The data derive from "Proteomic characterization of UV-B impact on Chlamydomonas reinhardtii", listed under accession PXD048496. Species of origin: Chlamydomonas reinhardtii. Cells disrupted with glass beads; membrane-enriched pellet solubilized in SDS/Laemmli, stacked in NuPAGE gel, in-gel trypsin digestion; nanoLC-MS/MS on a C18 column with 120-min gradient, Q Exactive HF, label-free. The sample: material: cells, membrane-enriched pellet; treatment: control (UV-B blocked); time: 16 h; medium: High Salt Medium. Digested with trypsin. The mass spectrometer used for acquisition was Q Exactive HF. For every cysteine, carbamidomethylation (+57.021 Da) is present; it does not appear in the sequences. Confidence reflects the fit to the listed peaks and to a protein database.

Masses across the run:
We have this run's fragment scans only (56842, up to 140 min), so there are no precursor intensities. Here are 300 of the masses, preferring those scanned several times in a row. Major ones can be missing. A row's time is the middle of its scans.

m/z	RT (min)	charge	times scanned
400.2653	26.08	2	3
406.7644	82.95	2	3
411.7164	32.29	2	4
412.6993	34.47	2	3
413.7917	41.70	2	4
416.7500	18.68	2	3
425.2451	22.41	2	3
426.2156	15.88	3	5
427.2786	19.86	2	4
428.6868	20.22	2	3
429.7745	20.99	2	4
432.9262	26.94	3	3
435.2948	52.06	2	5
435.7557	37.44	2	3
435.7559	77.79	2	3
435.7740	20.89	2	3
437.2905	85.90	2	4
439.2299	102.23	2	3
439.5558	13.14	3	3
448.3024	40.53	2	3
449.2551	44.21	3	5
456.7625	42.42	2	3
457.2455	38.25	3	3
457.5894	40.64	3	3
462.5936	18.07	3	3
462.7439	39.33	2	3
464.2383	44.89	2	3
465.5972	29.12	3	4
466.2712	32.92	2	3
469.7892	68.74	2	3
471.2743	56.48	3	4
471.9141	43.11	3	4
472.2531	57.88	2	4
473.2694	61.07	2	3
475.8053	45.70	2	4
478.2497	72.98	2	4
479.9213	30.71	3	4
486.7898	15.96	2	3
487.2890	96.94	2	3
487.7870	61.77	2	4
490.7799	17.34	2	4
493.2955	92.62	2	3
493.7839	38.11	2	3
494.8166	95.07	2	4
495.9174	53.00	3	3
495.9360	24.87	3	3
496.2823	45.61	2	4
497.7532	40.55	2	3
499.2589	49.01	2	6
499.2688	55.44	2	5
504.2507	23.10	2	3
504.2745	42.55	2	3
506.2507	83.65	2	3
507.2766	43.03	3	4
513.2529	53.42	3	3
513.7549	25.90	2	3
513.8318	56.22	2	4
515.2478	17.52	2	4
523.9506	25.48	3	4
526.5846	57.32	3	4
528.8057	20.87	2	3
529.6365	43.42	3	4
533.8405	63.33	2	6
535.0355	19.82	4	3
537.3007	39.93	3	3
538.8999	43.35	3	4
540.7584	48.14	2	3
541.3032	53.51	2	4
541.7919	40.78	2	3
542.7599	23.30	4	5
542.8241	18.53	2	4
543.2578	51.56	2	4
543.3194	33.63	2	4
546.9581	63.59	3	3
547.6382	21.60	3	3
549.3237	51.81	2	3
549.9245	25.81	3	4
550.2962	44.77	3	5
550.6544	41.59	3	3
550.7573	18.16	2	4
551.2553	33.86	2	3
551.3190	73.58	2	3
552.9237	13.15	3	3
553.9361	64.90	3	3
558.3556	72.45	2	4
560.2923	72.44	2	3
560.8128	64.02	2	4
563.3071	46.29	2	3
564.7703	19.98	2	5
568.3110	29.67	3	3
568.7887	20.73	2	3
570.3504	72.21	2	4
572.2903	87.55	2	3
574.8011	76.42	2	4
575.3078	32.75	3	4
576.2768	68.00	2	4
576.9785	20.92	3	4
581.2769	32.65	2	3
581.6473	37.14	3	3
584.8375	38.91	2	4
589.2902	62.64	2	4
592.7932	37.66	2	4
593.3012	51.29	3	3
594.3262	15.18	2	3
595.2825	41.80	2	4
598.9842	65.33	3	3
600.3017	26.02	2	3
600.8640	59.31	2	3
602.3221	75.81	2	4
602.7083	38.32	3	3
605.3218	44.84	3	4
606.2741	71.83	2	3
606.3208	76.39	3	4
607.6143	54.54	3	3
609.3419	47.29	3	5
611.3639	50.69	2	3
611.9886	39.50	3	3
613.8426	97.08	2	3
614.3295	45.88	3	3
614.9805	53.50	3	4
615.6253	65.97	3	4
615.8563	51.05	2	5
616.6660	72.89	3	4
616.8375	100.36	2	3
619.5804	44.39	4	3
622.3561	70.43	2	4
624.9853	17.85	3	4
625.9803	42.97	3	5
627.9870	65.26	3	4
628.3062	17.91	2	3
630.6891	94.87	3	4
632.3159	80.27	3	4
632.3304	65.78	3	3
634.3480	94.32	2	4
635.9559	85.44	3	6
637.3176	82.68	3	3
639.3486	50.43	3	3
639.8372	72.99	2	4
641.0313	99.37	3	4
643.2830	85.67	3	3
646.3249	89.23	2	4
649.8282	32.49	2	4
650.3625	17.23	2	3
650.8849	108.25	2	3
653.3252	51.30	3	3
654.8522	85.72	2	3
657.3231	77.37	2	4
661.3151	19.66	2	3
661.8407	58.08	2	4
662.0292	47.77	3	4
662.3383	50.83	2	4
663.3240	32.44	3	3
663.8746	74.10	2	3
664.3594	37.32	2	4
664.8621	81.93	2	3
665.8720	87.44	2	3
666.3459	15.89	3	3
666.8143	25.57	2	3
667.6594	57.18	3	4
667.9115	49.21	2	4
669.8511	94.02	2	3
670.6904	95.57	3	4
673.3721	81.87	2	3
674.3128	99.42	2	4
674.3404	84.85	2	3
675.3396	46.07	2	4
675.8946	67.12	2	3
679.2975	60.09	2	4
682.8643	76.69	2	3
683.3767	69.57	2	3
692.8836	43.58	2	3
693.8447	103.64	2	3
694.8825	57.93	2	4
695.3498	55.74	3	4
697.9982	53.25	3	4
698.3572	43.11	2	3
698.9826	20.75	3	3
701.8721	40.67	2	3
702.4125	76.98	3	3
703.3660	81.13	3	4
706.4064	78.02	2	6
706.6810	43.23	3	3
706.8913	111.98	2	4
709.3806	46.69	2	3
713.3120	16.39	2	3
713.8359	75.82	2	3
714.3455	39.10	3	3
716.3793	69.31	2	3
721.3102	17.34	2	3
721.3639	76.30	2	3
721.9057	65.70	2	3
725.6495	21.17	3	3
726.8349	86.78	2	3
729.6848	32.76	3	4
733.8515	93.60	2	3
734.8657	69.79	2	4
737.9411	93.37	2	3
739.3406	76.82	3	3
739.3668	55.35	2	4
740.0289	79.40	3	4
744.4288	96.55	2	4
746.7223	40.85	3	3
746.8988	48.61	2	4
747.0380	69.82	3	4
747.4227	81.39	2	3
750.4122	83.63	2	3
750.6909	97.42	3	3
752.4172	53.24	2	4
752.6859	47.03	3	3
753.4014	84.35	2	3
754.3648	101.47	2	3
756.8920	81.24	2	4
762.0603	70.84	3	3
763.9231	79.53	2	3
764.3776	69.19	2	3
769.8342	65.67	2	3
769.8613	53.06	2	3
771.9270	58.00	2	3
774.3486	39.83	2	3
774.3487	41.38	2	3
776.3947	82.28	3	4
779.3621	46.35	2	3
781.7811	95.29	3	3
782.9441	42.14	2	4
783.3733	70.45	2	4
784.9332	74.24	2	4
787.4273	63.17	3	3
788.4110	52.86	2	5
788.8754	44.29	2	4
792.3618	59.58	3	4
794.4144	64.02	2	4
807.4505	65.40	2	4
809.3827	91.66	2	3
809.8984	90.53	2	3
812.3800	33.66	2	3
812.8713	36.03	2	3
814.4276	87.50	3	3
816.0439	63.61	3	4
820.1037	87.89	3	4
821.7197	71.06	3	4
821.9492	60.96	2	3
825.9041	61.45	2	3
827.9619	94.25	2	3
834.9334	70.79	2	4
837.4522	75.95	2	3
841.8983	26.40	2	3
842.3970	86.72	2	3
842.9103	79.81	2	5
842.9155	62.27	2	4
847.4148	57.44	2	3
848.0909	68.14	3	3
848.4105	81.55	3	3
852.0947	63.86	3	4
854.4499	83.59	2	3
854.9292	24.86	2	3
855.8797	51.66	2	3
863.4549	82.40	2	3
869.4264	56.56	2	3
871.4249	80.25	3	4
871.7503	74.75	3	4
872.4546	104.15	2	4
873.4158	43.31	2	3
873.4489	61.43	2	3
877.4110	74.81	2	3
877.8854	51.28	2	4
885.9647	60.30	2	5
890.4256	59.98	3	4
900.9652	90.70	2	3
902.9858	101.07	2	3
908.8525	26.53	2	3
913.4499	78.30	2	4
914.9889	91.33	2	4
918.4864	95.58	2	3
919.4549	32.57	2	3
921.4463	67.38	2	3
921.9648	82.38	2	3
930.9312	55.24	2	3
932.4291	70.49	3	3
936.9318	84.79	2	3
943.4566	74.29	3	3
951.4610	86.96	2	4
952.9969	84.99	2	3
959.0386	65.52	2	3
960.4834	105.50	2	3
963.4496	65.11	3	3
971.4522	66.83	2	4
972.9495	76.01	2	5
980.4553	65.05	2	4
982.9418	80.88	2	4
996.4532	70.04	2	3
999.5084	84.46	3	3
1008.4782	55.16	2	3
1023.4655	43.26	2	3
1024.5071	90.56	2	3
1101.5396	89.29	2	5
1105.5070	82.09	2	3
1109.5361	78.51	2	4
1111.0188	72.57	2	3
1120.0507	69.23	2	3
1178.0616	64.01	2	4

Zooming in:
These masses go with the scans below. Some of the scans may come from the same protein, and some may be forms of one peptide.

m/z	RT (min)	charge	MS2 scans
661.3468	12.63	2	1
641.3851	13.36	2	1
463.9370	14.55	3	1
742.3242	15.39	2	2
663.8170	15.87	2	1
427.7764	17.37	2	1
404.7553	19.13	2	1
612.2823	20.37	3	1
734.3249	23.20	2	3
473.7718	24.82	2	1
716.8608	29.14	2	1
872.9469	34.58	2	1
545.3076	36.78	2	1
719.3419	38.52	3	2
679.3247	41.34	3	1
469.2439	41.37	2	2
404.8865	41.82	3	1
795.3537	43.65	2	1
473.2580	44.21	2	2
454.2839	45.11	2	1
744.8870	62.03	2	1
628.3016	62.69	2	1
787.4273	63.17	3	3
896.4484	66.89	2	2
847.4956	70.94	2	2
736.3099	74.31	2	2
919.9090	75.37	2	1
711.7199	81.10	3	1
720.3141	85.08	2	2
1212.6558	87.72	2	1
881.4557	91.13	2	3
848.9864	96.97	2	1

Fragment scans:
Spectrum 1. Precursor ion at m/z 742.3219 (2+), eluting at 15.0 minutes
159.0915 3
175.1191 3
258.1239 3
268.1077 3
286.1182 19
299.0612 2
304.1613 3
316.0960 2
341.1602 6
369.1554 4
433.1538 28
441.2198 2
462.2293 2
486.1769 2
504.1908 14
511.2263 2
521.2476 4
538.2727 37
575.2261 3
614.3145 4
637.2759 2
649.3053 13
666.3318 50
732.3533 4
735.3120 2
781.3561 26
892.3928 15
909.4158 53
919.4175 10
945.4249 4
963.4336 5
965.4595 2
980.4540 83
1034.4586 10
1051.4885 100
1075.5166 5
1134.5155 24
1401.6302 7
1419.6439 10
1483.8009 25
Peak labels: y1 175.1191, y2 304.1613, y3 441.2198, y4 538.2727, y5 666.3318, y6 781.3561, y7 909.4158, y8 980.4540, y9 1051.4885, b2 286.1182, b3 433.1538, b4 504.1908, b5 575.2261, y4-17 521.2476, y5-17 649.3053, y7-17 892.3928, y8-17 963.4336, y9-17 1034.4586, b2-18 268.1077, b3-64 369.1554, b4-18 486.1769, b5-64 511.2263, a2 258.1239, imm(W) 159.0915
Suggested sequence: [Formyl]-AWM[Oxidation]AAQDQPHER
How sure: fairly high, 85%
Protein: Photosystem II D2 protein (psbD, P06007)

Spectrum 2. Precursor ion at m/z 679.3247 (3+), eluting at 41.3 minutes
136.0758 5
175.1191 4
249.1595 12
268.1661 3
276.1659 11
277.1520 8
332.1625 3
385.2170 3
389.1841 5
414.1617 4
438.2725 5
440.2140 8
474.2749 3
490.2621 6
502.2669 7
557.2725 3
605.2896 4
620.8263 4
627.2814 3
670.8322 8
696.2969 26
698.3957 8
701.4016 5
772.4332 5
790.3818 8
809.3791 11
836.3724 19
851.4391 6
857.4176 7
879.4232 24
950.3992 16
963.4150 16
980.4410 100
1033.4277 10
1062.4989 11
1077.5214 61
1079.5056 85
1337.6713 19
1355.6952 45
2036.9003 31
Peak labels: y5 490.2621, y6 605.2896, y8 836.3724, y9 950.3992, b3 332.1625, b4 389.1841, b5 502.2669, b7 698.3957, b3-64 268.1661, b5-64 438.2725, a5 474.2749
Suggested sequence: M[Oxidation]ALGLPVAAVM[Oxidation]NCADNTGAK
How sure: fairly high, 90%
Protein: Uncharacterized protein (CHLRE_04g211800v5, A8J9W0)

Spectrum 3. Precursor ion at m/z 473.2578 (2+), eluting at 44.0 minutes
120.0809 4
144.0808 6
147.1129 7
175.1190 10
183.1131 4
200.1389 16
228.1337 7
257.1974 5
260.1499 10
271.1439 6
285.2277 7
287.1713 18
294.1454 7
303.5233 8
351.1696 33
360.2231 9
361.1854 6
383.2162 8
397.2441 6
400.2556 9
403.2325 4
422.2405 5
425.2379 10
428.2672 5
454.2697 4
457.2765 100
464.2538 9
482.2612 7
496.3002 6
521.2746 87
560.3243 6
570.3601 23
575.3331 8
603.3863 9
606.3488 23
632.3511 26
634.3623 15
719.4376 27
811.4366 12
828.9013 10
Peak labels: y1 147.1129, y2 294.1454, y3 351.1696, y4 464.2538, y5 521.2746, y6 634.3623, b4 425.2379, b5 482.2612, y3-64 287.1713, y4-64 400.2556, y5-64 457.2765, y6-64 570.3601, a4 397.2441, a5 454.2697, int GIG 228.1337
Suggested sequence: [Gln->pyro-Glu]-QSLLGIGM[Oxidation]K
How sure: high, 99%
Protein: Uncharacterized protein (CHLRE_06g278750v5, A8J1X0)

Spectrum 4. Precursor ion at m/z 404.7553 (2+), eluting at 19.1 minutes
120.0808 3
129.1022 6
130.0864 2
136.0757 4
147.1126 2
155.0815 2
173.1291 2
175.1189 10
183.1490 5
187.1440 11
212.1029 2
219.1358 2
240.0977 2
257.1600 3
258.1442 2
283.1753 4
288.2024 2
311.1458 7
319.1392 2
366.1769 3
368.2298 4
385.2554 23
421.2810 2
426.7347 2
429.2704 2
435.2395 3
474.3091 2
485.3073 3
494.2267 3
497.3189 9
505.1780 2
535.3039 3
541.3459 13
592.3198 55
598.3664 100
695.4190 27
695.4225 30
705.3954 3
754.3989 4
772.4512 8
Peak labels: y1 175.1189, y2 288.2024, y3 385.2554, y5 541.3459, y6 598.3664, y7 695.4190, y3-17 368.2298, a2 183.1490, int PG 155.0815, int PGG 212.1029
Suggested sequence: LPGGVPLR
How sure: fairly high, 95%
Protein: Methyltransferase type 11 domain-containing protein (CHLRE_08g375550v5, A0A2K3DHN7)

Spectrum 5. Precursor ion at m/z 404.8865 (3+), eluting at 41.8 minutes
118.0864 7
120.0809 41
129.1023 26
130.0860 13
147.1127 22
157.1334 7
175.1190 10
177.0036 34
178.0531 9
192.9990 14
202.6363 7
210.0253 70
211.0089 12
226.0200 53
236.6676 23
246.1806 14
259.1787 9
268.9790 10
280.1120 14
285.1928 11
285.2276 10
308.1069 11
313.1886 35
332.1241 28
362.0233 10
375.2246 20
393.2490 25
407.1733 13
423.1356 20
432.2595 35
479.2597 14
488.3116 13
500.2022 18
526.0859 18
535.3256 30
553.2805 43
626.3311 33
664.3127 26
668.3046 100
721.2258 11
Peak labels: y1 147.1127, y2 246.1806, y3 393.2490, y4 553.2805, y5 668.3046, b4 432.2595, y1-18 129.1023, y1-17 130.0860, int KGV 285.1928, int CFV 407.1733, int DCF 423.1356, imm(F) 120.0809
Suggested sequence: FKGVLDCFVK
How sure: high, 99%
Protein: Uncharacterized protein (CHLRE_06g278750v5, A8J1X0)

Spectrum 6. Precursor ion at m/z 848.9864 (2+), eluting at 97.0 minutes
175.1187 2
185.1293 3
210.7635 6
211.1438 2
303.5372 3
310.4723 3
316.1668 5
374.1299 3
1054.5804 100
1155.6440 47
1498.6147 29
Peak labels: y1 175.1187, y10 1054.5804, y11 1155.6440, b2 211.1438, int PAF 316.1668
Suggested sequence: LPAFLTPEAVGVLVDR
How sure: fairly high, 85%
Protein: Uncharacterized protein (CHLRE_09g393543v5, A8J091)

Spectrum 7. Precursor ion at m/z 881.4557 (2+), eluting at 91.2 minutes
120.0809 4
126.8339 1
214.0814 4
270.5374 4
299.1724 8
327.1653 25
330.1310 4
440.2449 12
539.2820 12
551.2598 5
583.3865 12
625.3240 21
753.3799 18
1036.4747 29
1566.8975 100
Peak labels: y6 753.3799, b2 214.0814, b3 327.1653, b4 440.2449, b6 625.3240, a3 299.1724
Suggested sequence: [Formyl]-NAIINAAELASYDQIK
How sure: low, 40%
Protein: Uncharacterized protein (CHLRE_06g278750v5, A8J1X0), if the peptide is right

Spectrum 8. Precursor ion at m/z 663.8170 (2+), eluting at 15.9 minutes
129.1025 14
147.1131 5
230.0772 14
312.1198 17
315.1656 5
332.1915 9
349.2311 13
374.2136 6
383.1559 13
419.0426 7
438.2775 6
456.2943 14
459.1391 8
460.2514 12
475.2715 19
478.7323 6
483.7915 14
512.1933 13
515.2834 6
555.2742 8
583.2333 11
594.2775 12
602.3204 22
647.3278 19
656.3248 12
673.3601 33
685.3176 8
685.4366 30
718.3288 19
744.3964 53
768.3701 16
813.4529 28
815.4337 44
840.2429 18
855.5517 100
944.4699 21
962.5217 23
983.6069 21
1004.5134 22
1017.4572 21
Peak labels: y1 147.1131, y3 332.1915, y5 460.2514, y7 602.3204, y8 673.3601, y9 744.3964, y10 815.4337, y11 944.4699, b3 312.1198, b4 383.1559, b5 512.1933, b6 583.2333, y1-18 129.1025, y3-17 315.1656, y8-17 656.3248
Suggested sequence: [Gln->pyro-Glu]-QAEAEAAAAAGAGQK
How sure: high, 99%
Protein: Uncharacterized protein (CHLRE_09g390245v5, A0A2K3DE31)

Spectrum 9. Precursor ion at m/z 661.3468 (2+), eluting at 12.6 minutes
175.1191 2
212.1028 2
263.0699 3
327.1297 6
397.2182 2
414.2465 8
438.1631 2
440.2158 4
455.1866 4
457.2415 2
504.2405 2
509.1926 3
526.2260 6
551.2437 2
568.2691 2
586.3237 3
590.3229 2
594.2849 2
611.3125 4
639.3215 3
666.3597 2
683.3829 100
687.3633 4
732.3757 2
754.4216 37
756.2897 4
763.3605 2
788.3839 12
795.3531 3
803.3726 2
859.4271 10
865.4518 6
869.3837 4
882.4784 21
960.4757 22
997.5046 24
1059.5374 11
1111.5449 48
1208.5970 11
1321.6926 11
Peak labels: y1 175.1191, y4 414.2465, y6 586.3237, y7 683.3829, y8 754.4216, y9 882.4784, y10 997.5046, y11 1111.5449, y12 1208.5970, b4 440.2158, b5 568.2691, y4-17 397.2182, y7-17 666.3597, y9-17 865.4518, b5-17 551.2437, precursor 1321.6926, int PN 212.1028, int PND 327.1297, int PNDQ 455.1866, int PNDQA 526.2260
Suggested sequence: LPNDQAPTAPAAR
How sure: high, 99%
Protein: MPN domain-containing protein (CHLRE_03g176651v5, A0A2K3DXF9)

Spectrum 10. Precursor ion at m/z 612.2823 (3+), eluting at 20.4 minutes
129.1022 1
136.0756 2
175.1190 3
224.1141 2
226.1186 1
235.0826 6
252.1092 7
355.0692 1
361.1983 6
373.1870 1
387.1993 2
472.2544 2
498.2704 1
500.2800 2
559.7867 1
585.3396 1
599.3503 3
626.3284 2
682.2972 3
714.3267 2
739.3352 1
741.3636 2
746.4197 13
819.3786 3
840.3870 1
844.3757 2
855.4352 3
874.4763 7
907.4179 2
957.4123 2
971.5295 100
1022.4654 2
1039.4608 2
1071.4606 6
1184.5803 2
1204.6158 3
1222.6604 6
Peak labels: y1 175.1190, y2 361.1983, y5 714.3267, y7 957.4123, y8 1071.4606, imm(Y) 136.0756
Suggested sequence: STYTPTLNNEHTDWR
How sure: fairly high, 90%
Protein: Nudix hydrolase domain-containing protein (CHLRE_12g551800v5, A0A2K3D649)
Probable second peptide in the scan: NHPQFVLPDR [z=2] - b2 252.1092, y3 387.1993, y4 500.2800, y5 599.3503, y6 746.4197, y7 874.4763, y8 971.5295

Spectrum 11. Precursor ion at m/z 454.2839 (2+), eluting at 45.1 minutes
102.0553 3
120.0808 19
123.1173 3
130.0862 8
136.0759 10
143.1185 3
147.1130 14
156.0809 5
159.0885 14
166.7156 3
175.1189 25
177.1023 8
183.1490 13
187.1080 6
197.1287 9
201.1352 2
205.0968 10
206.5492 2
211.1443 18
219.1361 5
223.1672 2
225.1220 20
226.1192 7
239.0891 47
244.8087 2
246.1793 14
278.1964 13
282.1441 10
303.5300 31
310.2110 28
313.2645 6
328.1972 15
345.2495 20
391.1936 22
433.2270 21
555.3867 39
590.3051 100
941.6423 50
Peak labels: y1 147.1130, y2 246.1793, y3 345.2495, y5 555.3867, y5(2+) 278.1964, b2 225.1220, b3 282.1441, y1-17 130.0862, a2 197.1287, int GAP 226.1192, int PIV 310.2110
Suggested sequence: [Gln->pyro-Glu]-QLGAPIVVK
How sure: high, 99%
Protein: phosphoribosylamine--glycine ligase (CHLRE_18g749497v5, A0A2K3CNK2)

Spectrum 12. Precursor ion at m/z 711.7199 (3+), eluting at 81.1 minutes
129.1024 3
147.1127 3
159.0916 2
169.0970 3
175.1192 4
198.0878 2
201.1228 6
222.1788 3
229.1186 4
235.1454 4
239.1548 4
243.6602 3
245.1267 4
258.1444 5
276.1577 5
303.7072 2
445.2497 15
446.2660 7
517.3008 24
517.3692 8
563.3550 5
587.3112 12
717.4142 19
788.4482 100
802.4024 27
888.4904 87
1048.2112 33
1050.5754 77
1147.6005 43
Peak labels: y1 147.1127, y2 276.1577, y4 446.2660, y5 517.3008, y7 717.4142, y8 788.4482, y10 1050.5754, b2 229.1186, b6 587.3112, b8 802.4024, y1-18 129.1024, y2-18 258.1444, a2 201.1228, int PA 169.0970
Suggested sequence: LDSTAVSQPAIYVASLAAVEK
How sure: high, 99%
Protein: Malonyl-CoA:ACP transacylase (MAT) domain-containing protein (CHLRE_14g621650v5, A0A2K3CY26)

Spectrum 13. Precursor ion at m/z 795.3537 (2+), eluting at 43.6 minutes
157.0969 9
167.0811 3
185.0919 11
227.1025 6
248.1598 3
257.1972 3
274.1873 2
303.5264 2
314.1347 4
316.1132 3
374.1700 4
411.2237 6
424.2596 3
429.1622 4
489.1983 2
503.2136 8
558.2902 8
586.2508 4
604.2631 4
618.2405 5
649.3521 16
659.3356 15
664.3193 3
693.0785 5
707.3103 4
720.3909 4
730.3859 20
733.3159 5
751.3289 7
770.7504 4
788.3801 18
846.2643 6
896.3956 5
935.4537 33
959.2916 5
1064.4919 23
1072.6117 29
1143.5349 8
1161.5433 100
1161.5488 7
Peak labels: y2 248.1598, y3 411.2237, y4 558.2902, y5 659.3356, y6 788.3801, y7 935.4537, y8 1064.4919, y9 1161.5488, b2 185.0919, b3 314.1347, b4 429.1622, y9-18 1143.5349, b2-18 167.0811, a2 157.0969, int AED 316.1132, int PEF 374.1700, int DPEF 489.1983, int PEFE 503.2136, int PEFET 604.2631, int PEFETF 751.3289
Suggested sequence: [Acetyl]-AAEDPEFETFYTK
How sure: fairly high, 85%
Protein: Photosystem II D2 protein (psbD, P06007)

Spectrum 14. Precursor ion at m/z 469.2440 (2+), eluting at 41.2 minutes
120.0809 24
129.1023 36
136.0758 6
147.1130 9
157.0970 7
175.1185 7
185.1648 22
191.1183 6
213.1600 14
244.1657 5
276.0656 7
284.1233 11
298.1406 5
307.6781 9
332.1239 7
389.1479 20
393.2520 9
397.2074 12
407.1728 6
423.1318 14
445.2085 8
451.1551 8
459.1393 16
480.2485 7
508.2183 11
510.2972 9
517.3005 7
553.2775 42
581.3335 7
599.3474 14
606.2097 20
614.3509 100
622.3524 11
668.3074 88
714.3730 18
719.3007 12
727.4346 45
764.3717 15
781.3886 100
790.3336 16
Compared with scan 5, the neutral mass is about 275.16 Da lighter. The peaks in common include scan 5's y1, y3, y4 and y5. Shifted by that mass: scan 5's b4 to 157.0970 (b2 here).
Peak labels: y1 147.1130, y3 393.2520, y4 553.2775, y5 668.3074, y6 781.3886, b2 157.0970, y6-17 764.3717, a2 129.1023, int VL-28 185.1648, int VL 213.1600, int DC 276.0656, int LDC 389.1479, int CFV 407.1728, int DCF 423.1318, imm(F) 120.0809
Suggested sequence: GVLDCFVK
How sure: high, 99%
Protein: Uncharacterized protein (CHLRE_06g278750v5, A8J1X0)

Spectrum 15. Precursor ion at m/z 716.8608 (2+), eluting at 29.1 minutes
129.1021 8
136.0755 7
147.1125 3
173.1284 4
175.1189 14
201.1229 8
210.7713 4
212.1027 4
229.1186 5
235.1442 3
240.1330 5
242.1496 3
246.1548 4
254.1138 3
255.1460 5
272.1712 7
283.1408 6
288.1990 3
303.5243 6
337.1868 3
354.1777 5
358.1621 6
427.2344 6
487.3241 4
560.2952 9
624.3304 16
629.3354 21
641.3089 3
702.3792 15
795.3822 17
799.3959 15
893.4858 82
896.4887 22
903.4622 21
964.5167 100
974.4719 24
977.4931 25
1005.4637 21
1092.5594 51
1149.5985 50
Peak labels: y1 175.1189, y2 288.1990, y8 893.4858, y9 964.5167, y11 1092.5594, y12 1149.5985, int PGG 212.1027, int APGG 283.1408, int PGGAA 354.1777, imm(Y) 136.0755
Suggested sequence: DAPGGAAGSYNALIR
How sure: fairly high, 90%
Protein: CCAAT-binding factor domain-containing protein (CHLRE_01g068377v5, A0A2K3E8I4)

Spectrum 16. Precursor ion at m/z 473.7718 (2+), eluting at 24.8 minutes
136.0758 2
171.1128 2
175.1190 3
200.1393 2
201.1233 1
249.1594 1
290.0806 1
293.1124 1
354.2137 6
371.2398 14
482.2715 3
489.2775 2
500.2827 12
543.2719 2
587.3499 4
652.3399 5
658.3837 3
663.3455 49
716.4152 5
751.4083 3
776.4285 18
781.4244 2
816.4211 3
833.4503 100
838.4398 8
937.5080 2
Peak labels: y1 175.1190, y3 371.2398, y4 500.2827, y5 663.3455, y6 776.4285, y7 833.4503, b2 171.1128, y3-17 354.2137, y4-18 482.2715, y7-17 816.4211, int YE 293.1124, imm(Y) 136.0758
Suggested sequence: IGLYEPVR
How sure: high, 99%
Protein: Uncharacterized protein (CHLRE_06g278750v5, A8J1X0)

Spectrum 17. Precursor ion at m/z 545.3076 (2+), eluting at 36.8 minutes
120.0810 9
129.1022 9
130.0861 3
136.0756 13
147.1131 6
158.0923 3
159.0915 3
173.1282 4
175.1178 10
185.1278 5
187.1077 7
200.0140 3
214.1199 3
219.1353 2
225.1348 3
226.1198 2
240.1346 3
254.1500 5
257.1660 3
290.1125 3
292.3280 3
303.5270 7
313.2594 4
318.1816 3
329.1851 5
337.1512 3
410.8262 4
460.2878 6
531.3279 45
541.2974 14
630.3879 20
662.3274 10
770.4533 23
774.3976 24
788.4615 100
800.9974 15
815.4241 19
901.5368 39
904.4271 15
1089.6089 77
Peak labels: y1 175.1178, y4 460.2878, y5 531.3279, y6 630.3879, y8 788.4615, y9 901.5368, y1-17 158.0923, y8-18 770.4533, precursor 1089.6089, int IA 185.1278
Suggested sequence: GMLGTVATIAR
How sure: high, 99%
Protein: Uncharacterized protein (CHLRE_06g278750v5, A8J1X0)

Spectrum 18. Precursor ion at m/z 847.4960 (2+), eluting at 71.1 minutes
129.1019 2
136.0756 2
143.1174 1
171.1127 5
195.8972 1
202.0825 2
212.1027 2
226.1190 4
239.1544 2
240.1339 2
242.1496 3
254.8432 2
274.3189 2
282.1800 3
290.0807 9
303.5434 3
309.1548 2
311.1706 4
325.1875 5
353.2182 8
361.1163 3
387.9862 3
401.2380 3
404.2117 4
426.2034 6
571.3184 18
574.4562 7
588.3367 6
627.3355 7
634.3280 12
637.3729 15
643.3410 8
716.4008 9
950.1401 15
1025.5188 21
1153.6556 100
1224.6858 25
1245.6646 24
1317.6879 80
Peak labels: y3 404.2117, y5 588.3367, y6 716.4008, y10 1153.6556, y11 1224.6858, b2 171.1127, y1-18 129.1019, y5-17 571.3184, b4-18 353.2182, a2 143.1174, int PQ 226.1190, int IQ 242.1496, int PQV 325.1875
Suggested sequence: AVLSVAPQVIQAIQEK
How sure: fairly high, 90%
Protein: Uncharacterized protein (CHLRE_09g393543v5, A8J091)

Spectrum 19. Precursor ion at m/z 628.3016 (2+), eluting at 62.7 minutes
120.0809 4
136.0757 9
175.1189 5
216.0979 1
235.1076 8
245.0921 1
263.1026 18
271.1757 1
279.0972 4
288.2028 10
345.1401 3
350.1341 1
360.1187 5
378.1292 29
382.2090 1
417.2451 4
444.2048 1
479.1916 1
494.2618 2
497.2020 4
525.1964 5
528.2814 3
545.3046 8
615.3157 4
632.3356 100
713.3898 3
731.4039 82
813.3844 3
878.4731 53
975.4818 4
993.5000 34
Peak labels: y1 175.1189, y2 288.2028, y3 417.2451, y4 545.3046, y5 632.3356, y6 731.4039, y7 878.4731, y8 993.5000, b2 263.1026, b3 378.1292, b4 525.1964, y2-17 271.1757, y4-17 528.2814, y6-18 713.3898, y8-18 975.4818, b2-18 245.0921, b3-18 360.1187, a2 235.1076, a3 350.1341, a4 497.2020, int SQ 216.0979, int YD 279.0972, int SQE 345.1401, imm(F) 120.0809, imm(Y) 136.0757
Suggested sequence: [Formyl]-AYDFVSQEIR
How sure: medium, 80%
Protein: Photosystem II D2 protein (psbD, P06007), if the peptide is right

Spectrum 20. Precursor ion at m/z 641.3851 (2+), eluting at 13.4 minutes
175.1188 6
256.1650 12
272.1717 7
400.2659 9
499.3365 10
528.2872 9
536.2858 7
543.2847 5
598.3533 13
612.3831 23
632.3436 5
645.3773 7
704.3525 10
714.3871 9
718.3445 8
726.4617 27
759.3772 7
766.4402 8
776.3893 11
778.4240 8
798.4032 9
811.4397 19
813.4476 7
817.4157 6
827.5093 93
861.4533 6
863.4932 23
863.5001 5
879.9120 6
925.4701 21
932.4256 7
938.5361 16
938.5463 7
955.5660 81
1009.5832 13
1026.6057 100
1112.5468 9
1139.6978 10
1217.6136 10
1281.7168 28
Peak labels: y1 175.1188, y2 272.1717, y3 400.2659, y4 499.3365, y6 726.4617, y7 827.5093, y8 955.5660, y9 1026.6057, y10 1139.6978, b3 256.1650, y8-17 938.5463, y9-17 1009.5832
Suggested sequence: AALAQTNIVKPR
How sure: high, 99%
Protein: Malonyl-CoA:ACP transacylase (MAT) domain-containing protein (CHLRE_14g621650v5, A0A2K3CY26)
Probable second peptide in the scan: AAPAAAEPPAAAAPPAPPKEK [z=3] - y5 598.3533, y7 766.4402, b9 776.3893, y8 863.5001

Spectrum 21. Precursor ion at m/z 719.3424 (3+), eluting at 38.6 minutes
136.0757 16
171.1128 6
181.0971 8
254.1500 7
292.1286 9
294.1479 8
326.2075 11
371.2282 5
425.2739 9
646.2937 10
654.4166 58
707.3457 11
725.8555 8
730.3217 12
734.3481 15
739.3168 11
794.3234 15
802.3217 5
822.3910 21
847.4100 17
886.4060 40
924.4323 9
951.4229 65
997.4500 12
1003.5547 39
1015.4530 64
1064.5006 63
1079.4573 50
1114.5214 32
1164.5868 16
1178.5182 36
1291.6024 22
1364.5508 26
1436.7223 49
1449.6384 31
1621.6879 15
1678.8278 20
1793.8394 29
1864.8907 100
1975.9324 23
Peak labels: y11(2+) 725.8555, y13 1678.8278, y14 1793.8394, y15 1864.8907, b2 292.1286, y3-17 371.2282, y15-17(2+) 924.4323, y16-17 1975.9324, imm(Y) 136.0757
Suggested sequence: YQADIDREFCNENLQLK
How sure: fairly high, 90%
Protein: Uncharacterized protein (CHLRE_12g517150v5, A8J6A7)

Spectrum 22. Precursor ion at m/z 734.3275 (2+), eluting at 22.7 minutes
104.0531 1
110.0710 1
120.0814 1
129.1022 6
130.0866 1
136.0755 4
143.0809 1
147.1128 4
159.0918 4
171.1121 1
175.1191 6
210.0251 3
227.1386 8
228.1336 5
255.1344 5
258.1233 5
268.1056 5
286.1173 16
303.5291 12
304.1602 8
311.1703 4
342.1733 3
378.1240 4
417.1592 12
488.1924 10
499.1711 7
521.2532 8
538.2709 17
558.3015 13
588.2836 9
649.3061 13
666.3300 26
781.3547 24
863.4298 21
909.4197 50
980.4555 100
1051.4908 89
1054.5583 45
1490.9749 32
Compared with scan 1, the neutral mass is about 15.99 Da lighter. Shared peaks include that scan's y1, y2, y4, y5, y6, y7, y8 and y9. Moved by the same mass: that scan's b3 to 417.1592, b4 to 488.1924.
Peak labels: y1 175.1191, y2 304.1602, y4 538.2709, y5 666.3300, y6 781.3547, y7 909.4197, y8 980.4555, y9 1051.4908, b2 286.1173, b3 417.1592, b4 488.1924, y4-17 521.2532, y5-17 649.3061, b2-18 268.1056, a2 258.1233, int AA 143.0809, imm(M) 104.0531, imm(H) 110.0710, imm(W) 159.0918
Suggested sequence: [Formyl]-AWMAAQDQPHER
How sure: fairly high, 85%
Protein: Photosystem II D2 protein (psbD, P06007)

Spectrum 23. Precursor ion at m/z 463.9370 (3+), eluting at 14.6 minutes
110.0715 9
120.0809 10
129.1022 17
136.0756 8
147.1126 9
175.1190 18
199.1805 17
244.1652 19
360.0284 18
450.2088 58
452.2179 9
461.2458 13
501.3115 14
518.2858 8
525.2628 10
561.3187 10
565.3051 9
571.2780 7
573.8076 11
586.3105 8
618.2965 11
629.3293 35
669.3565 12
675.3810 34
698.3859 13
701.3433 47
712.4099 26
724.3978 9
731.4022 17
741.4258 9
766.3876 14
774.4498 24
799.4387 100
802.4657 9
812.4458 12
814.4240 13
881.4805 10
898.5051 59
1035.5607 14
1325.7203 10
Peak labels: y1 175.1190, y4 501.3115, y7 712.4099, y8 799.4387, y9 898.5051, y10 1035.5607, y10(2+) 518.2858, y9-17 881.4805, y11-17(2+) 573.8076, a2 199.1805, imm(H) 110.0715
Suggested sequence: ILQHVSGGPNIVR
How sure: high, 99%
Protein: non-specific serine/threonine protein kinase (CHLRE_12g549800v5, A0A2K3D697)

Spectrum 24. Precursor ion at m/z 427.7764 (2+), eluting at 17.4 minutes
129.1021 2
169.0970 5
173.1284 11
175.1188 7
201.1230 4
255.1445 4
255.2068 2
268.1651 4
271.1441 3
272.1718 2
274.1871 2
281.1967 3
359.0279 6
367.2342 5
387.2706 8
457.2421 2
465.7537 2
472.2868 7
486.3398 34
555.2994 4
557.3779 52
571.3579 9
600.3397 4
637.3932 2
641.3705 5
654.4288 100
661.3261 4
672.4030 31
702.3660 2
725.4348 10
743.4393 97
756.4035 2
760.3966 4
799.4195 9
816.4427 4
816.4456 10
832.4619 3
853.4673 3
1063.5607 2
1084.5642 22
Peak labels: y1 175.1188, y3 387.2706, y4 486.3398, y5 557.3779, y6 654.4288, b2 201.1230, a2 173.1284, int PA 169.0970, int PAV 268.1651, int PAVV 367.2342
Suggested sequence: VTPAVVIR
How sure: high, 99%
Protein: Uncharacterized protein (CHLRE_04g211800v5, A8J9W0)

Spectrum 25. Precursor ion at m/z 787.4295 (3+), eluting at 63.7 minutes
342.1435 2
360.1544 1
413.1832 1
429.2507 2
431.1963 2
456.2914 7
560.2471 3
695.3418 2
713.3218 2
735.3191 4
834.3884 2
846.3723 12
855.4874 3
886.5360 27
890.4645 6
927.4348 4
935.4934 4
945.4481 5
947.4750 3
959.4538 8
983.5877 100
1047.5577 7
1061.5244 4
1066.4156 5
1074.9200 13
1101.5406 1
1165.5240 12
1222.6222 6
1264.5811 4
Peak labels: no assignments
Suggested sequence: no peptide assigned

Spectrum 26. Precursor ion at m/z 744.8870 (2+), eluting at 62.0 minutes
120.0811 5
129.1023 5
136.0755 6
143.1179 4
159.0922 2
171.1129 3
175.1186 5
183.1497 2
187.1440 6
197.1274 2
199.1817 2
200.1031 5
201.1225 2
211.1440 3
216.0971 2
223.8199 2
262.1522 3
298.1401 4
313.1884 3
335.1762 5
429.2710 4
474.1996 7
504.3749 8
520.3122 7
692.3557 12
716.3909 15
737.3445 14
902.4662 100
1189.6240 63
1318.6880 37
Peak labels: y1 175.1186, y6 716.3909, y7 902.4662, y10 1189.6240, y11 1318.6880, b2 171.1129, a2 143.1179, int SL 201.1225, imm(W) 159.0922
Suggested sequence: AVESSLWEVEALR
How sure: fairly high, 90%
Protein: CCAAT-binding factor domain-containing protein (CHLRE_01g068377v5, A0A2K3E8I4)

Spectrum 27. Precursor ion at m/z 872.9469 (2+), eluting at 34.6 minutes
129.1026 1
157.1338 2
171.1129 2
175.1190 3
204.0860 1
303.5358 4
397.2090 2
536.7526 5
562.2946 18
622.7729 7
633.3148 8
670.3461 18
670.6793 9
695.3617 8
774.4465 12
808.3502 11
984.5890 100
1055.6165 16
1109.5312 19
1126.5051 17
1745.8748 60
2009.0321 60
Peak labels: y1 175.1190, y5 562.2946, y7 774.4465, y9 984.5890, y10 1055.6165, a2 157.1338
Suggested sequence: ALENDM[Oxidation]APILVTATNR
How sure: fairly high, 90%
Protein: RuvB-like helicase (CHLRE_10g442700v5, A8II71)

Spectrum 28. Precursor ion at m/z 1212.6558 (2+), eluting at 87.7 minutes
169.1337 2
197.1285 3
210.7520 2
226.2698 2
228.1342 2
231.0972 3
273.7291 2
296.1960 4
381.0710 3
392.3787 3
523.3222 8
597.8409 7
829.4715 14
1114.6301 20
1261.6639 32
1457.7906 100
Peak labels: y9 829.4715, y12 1114.6301, y13 1261.6639, y15 1457.7906, b2 231.0972, int VP-28 169.1337, int VP 197.1285, int VQ 228.1342, int VPV 296.1960, int PVVQV 523.3222
Suggested sequence: TEVPVVQVDPVFEGVTGGPGSLIK
How sure: low, 60%
Protein: Uncharacterized protein (CHLRE_12g517150v5, A8J6A7), if the peptide is right

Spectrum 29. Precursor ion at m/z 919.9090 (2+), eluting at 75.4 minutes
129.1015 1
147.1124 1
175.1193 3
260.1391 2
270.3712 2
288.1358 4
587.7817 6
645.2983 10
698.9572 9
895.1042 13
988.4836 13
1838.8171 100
Peak labels: y1 175.1193, y7 988.4836, y9(2+) 587.7817, y10(2+) 645.2983, b2 288.1358, a2 260.1391, precursor 1838.8171
Suggested sequence: TWFDDADDWLRQDR
How sure: fairly high, 90%
Protein: Photosystem II D2 protein (psbD, P06007)

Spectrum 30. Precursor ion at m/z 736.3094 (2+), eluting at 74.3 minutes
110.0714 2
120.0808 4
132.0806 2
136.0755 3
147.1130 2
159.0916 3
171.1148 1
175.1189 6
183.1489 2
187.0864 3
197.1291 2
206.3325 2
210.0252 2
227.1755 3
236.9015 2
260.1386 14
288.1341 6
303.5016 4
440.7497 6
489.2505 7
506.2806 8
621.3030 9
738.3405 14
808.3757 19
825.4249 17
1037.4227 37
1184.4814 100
Peak labels: y1 175.1189, y3 506.2806, y4 621.3030, y8 1037.4227, y9 1184.4814, b2 288.1341, y3-17 489.2505, a2 260.1386, imm(F) 120.0808, imm(W) 159.0916
Suggested sequence: TWFDDADDW[Dioxidation]LR
How sure: fairly high, 90%
Protein: Photosystem II D2 protein (psbD, P06007)

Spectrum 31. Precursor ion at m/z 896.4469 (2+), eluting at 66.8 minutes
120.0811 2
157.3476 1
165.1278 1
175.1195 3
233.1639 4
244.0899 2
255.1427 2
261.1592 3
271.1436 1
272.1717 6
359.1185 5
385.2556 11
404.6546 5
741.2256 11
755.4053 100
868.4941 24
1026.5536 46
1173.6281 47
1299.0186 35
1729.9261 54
Peak labels: y1 175.1195, y2 272.1717, y3 385.2556, y7 755.4053, y8 868.4941, y10 1026.5536, y11 1173.6281, b2 261.1592, y2-17 255.1427, a2 233.1639, int DQD 359.1185, imm(F) 120.0811
Suggested sequence: IFDQDFGTLPGTDLPR
How sure: high, 99%
Protein: Uncharacterized protein (CHLRE_09g393543v5, A8J091)

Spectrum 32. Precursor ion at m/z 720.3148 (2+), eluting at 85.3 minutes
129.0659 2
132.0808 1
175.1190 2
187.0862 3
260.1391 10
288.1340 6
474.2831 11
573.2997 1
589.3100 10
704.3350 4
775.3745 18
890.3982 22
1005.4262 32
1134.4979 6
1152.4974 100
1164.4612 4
Against scan 30, this peptide measures about 31.99 Da lighter. Recurring here: that scan's b2 and y1. Shifted by that mass: that scan's y3 to 474.2831, y4 to 589.3100, y8 to 1005.4262, y9 to 1152.4974.
Peak labels: y1 175.1190, y3 474.2831, y4 589.3100, y5 704.3350, y6 775.3745, y7 890.3982, y8 1005.4262, y9 1152.4974, b2 288.1340, a2 260.1391
Suggested sequence: TWFDDADDWLR
How sure: high, 99%
Protein: Photosystem II D2 protein (psbD, P06007)

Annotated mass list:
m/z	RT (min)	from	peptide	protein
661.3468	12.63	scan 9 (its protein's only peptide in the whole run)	LPNDQAPTAPAAR	MPN domain-containing protein (A0A2K3DXF9) (rests on one peptide)
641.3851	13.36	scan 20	AALAQTNIVKPR	Malonyl-CoA:ACP transacylase (MAT) domain-containing protein (A0A2K3CY26)
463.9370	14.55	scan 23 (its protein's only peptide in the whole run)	ILQHVSGGPNIVR	non-specific serine/threonine protein kinase (A0A2K3D697) (rests on one peptide)
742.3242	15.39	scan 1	[Formyl]-AWM[Oxidation]AAQDQPHER	psbD
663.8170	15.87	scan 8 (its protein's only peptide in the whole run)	[Gln->pyro-Glu]-QAEAEAAAAAGAGQK	Uncharacterized protein (A0A2K3DE31) (rests on one peptide)
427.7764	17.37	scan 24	VTPAVVIR	Uncharacterized protein (A8J9W0)
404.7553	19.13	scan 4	LPGGVPLR	Methyltransferase type 11 domain-containing protein (A0A2K3DHN7)
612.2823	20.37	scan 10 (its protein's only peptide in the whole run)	STYTPTLNNEHTDWR	Nudix hydrolase domain-containing protein (A0A2K3D649) (rests on one peptide)
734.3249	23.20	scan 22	[Formyl]-AWMAAQDQPHER	psbD
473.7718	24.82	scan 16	IGLYEPVR	Uncharacterized protein (A8J1X0)
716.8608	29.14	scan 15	DAPGGAAGSYNALIR	CCAAT-binding factor domain-containing protein (A0A2K3E8I4)
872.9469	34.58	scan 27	ALENDM[Oxidation]APILVTATNR	RuvB-like helicase (A8II71)
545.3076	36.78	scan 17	GMLGTVATIAR	Uncharacterized protein (A8J1X0)
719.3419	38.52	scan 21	YQADIDREFCNENLQLK	Uncharacterized protein (A8J6A7)
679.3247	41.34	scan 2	M[Oxidation]ALGLPVAAVM[Oxidation]NCADNTGAK	Uncharacterized protein (A8J9W0)
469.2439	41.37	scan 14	GVLDCFVK	Uncharacterized protein (A8J1X0)
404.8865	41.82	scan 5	FKGVLDCFVK	Uncharacterized protein (A8J1X0)
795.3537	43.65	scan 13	[Acetyl]-AAEDPEFETFYTK	psbD
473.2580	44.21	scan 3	[Gln->pyro-Glu]-QSLLGIGM[Oxidation]K	Uncharacterized protein (A8J1X0)
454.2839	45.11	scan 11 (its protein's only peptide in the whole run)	[Gln->pyro-Glu]-QLGAPIVVK	phosphoribosylamine--glycine ligase (A0A2K3CNK2) (rests on one peptide)
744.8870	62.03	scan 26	AVESSLWEVEALR	CCAAT-binding factor domain-containing protein (A0A2K3E8I4)
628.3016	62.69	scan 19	[Formyl]-AYDFVSQEIR (uncertain)	psbD, if the peptide is right
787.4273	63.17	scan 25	not assigned	-
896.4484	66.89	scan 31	IFDQDFGTLPGTDLPR	Uncharacterized protein (A8J091)
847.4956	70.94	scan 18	AVLSVAPQVIQAIQEK	Uncharacterized protein (A8J091)
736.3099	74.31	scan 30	TWFDDADDW[Dioxidation]LR	psbD
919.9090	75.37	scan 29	TWFDDADDWLRQDR	psbD
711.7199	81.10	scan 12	LDSTAVSQPAIYVASLAAVEK	Malonyl-CoA:ACP transacylase (MAT) domain-containing protein (A0A2K3CY26)
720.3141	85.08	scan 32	TWFDDADDWLR	psbD
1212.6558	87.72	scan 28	TEVPVVQVDPVFEGVTGGPGSLIK (uncertain)	Uncharacterized protein (A8J6A7), if the peptide is right
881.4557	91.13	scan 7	[Formyl]-NAIINAAELASYDQIK (only a guess)	Uncharacterized protein (A8J1X0), if the peptide is right
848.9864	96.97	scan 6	LPAFLTPEAVGVLVDR	Uncharacterized protein (A8J091)

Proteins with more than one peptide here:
- Scans 1, 13, 22, 29, 30 and 32: 4 peptides of Photosystem II D2 protein (psbD, P06007). These scans cover residues 13-26, 305-317 and 327-338 of its 352 residues. Scan 19 may belong here too.
- Scans 2 and 24: 2 peptides of Uncharacterized protein (CHLRE_04g211800v5, A8J9W0). These scans cover residues 16-35 and 76-83 of its 140 residues.
- Scans 3, 5, 14, 16 and 17: 5 peptides of Uncharacterized protein (CHLRE_06g278750v5, A8J1X0). These scans cover residues 52-62, 88-95, 197-205 and 244-253 of its 298 residues. Scan 7 may belong here too.
- Scans 6, 18 and 31: 3 peptides of Uncharacterized protein (CHLRE_09g393543v5, A8J091). These scans cover residues 478-493, 537-552 and 617-632 of its 654 residues.
- Scans 12 and 20: 2 peptides of Malonyl-CoA:ACP transacylase (MAT) domain-containing protein (CHLRE_14g621650v5, A0A2K3CY26). These scans cover residues 98-118 and 264-275 of its 349 residues.
- Scans 15 and 26: 2 peptides of CCAAT-binding factor domain-containing protein (CHLRE_01g068377v5, A0A2K3E8I4). These scans cover residues 570-582 and 621-635 of its 680 residues.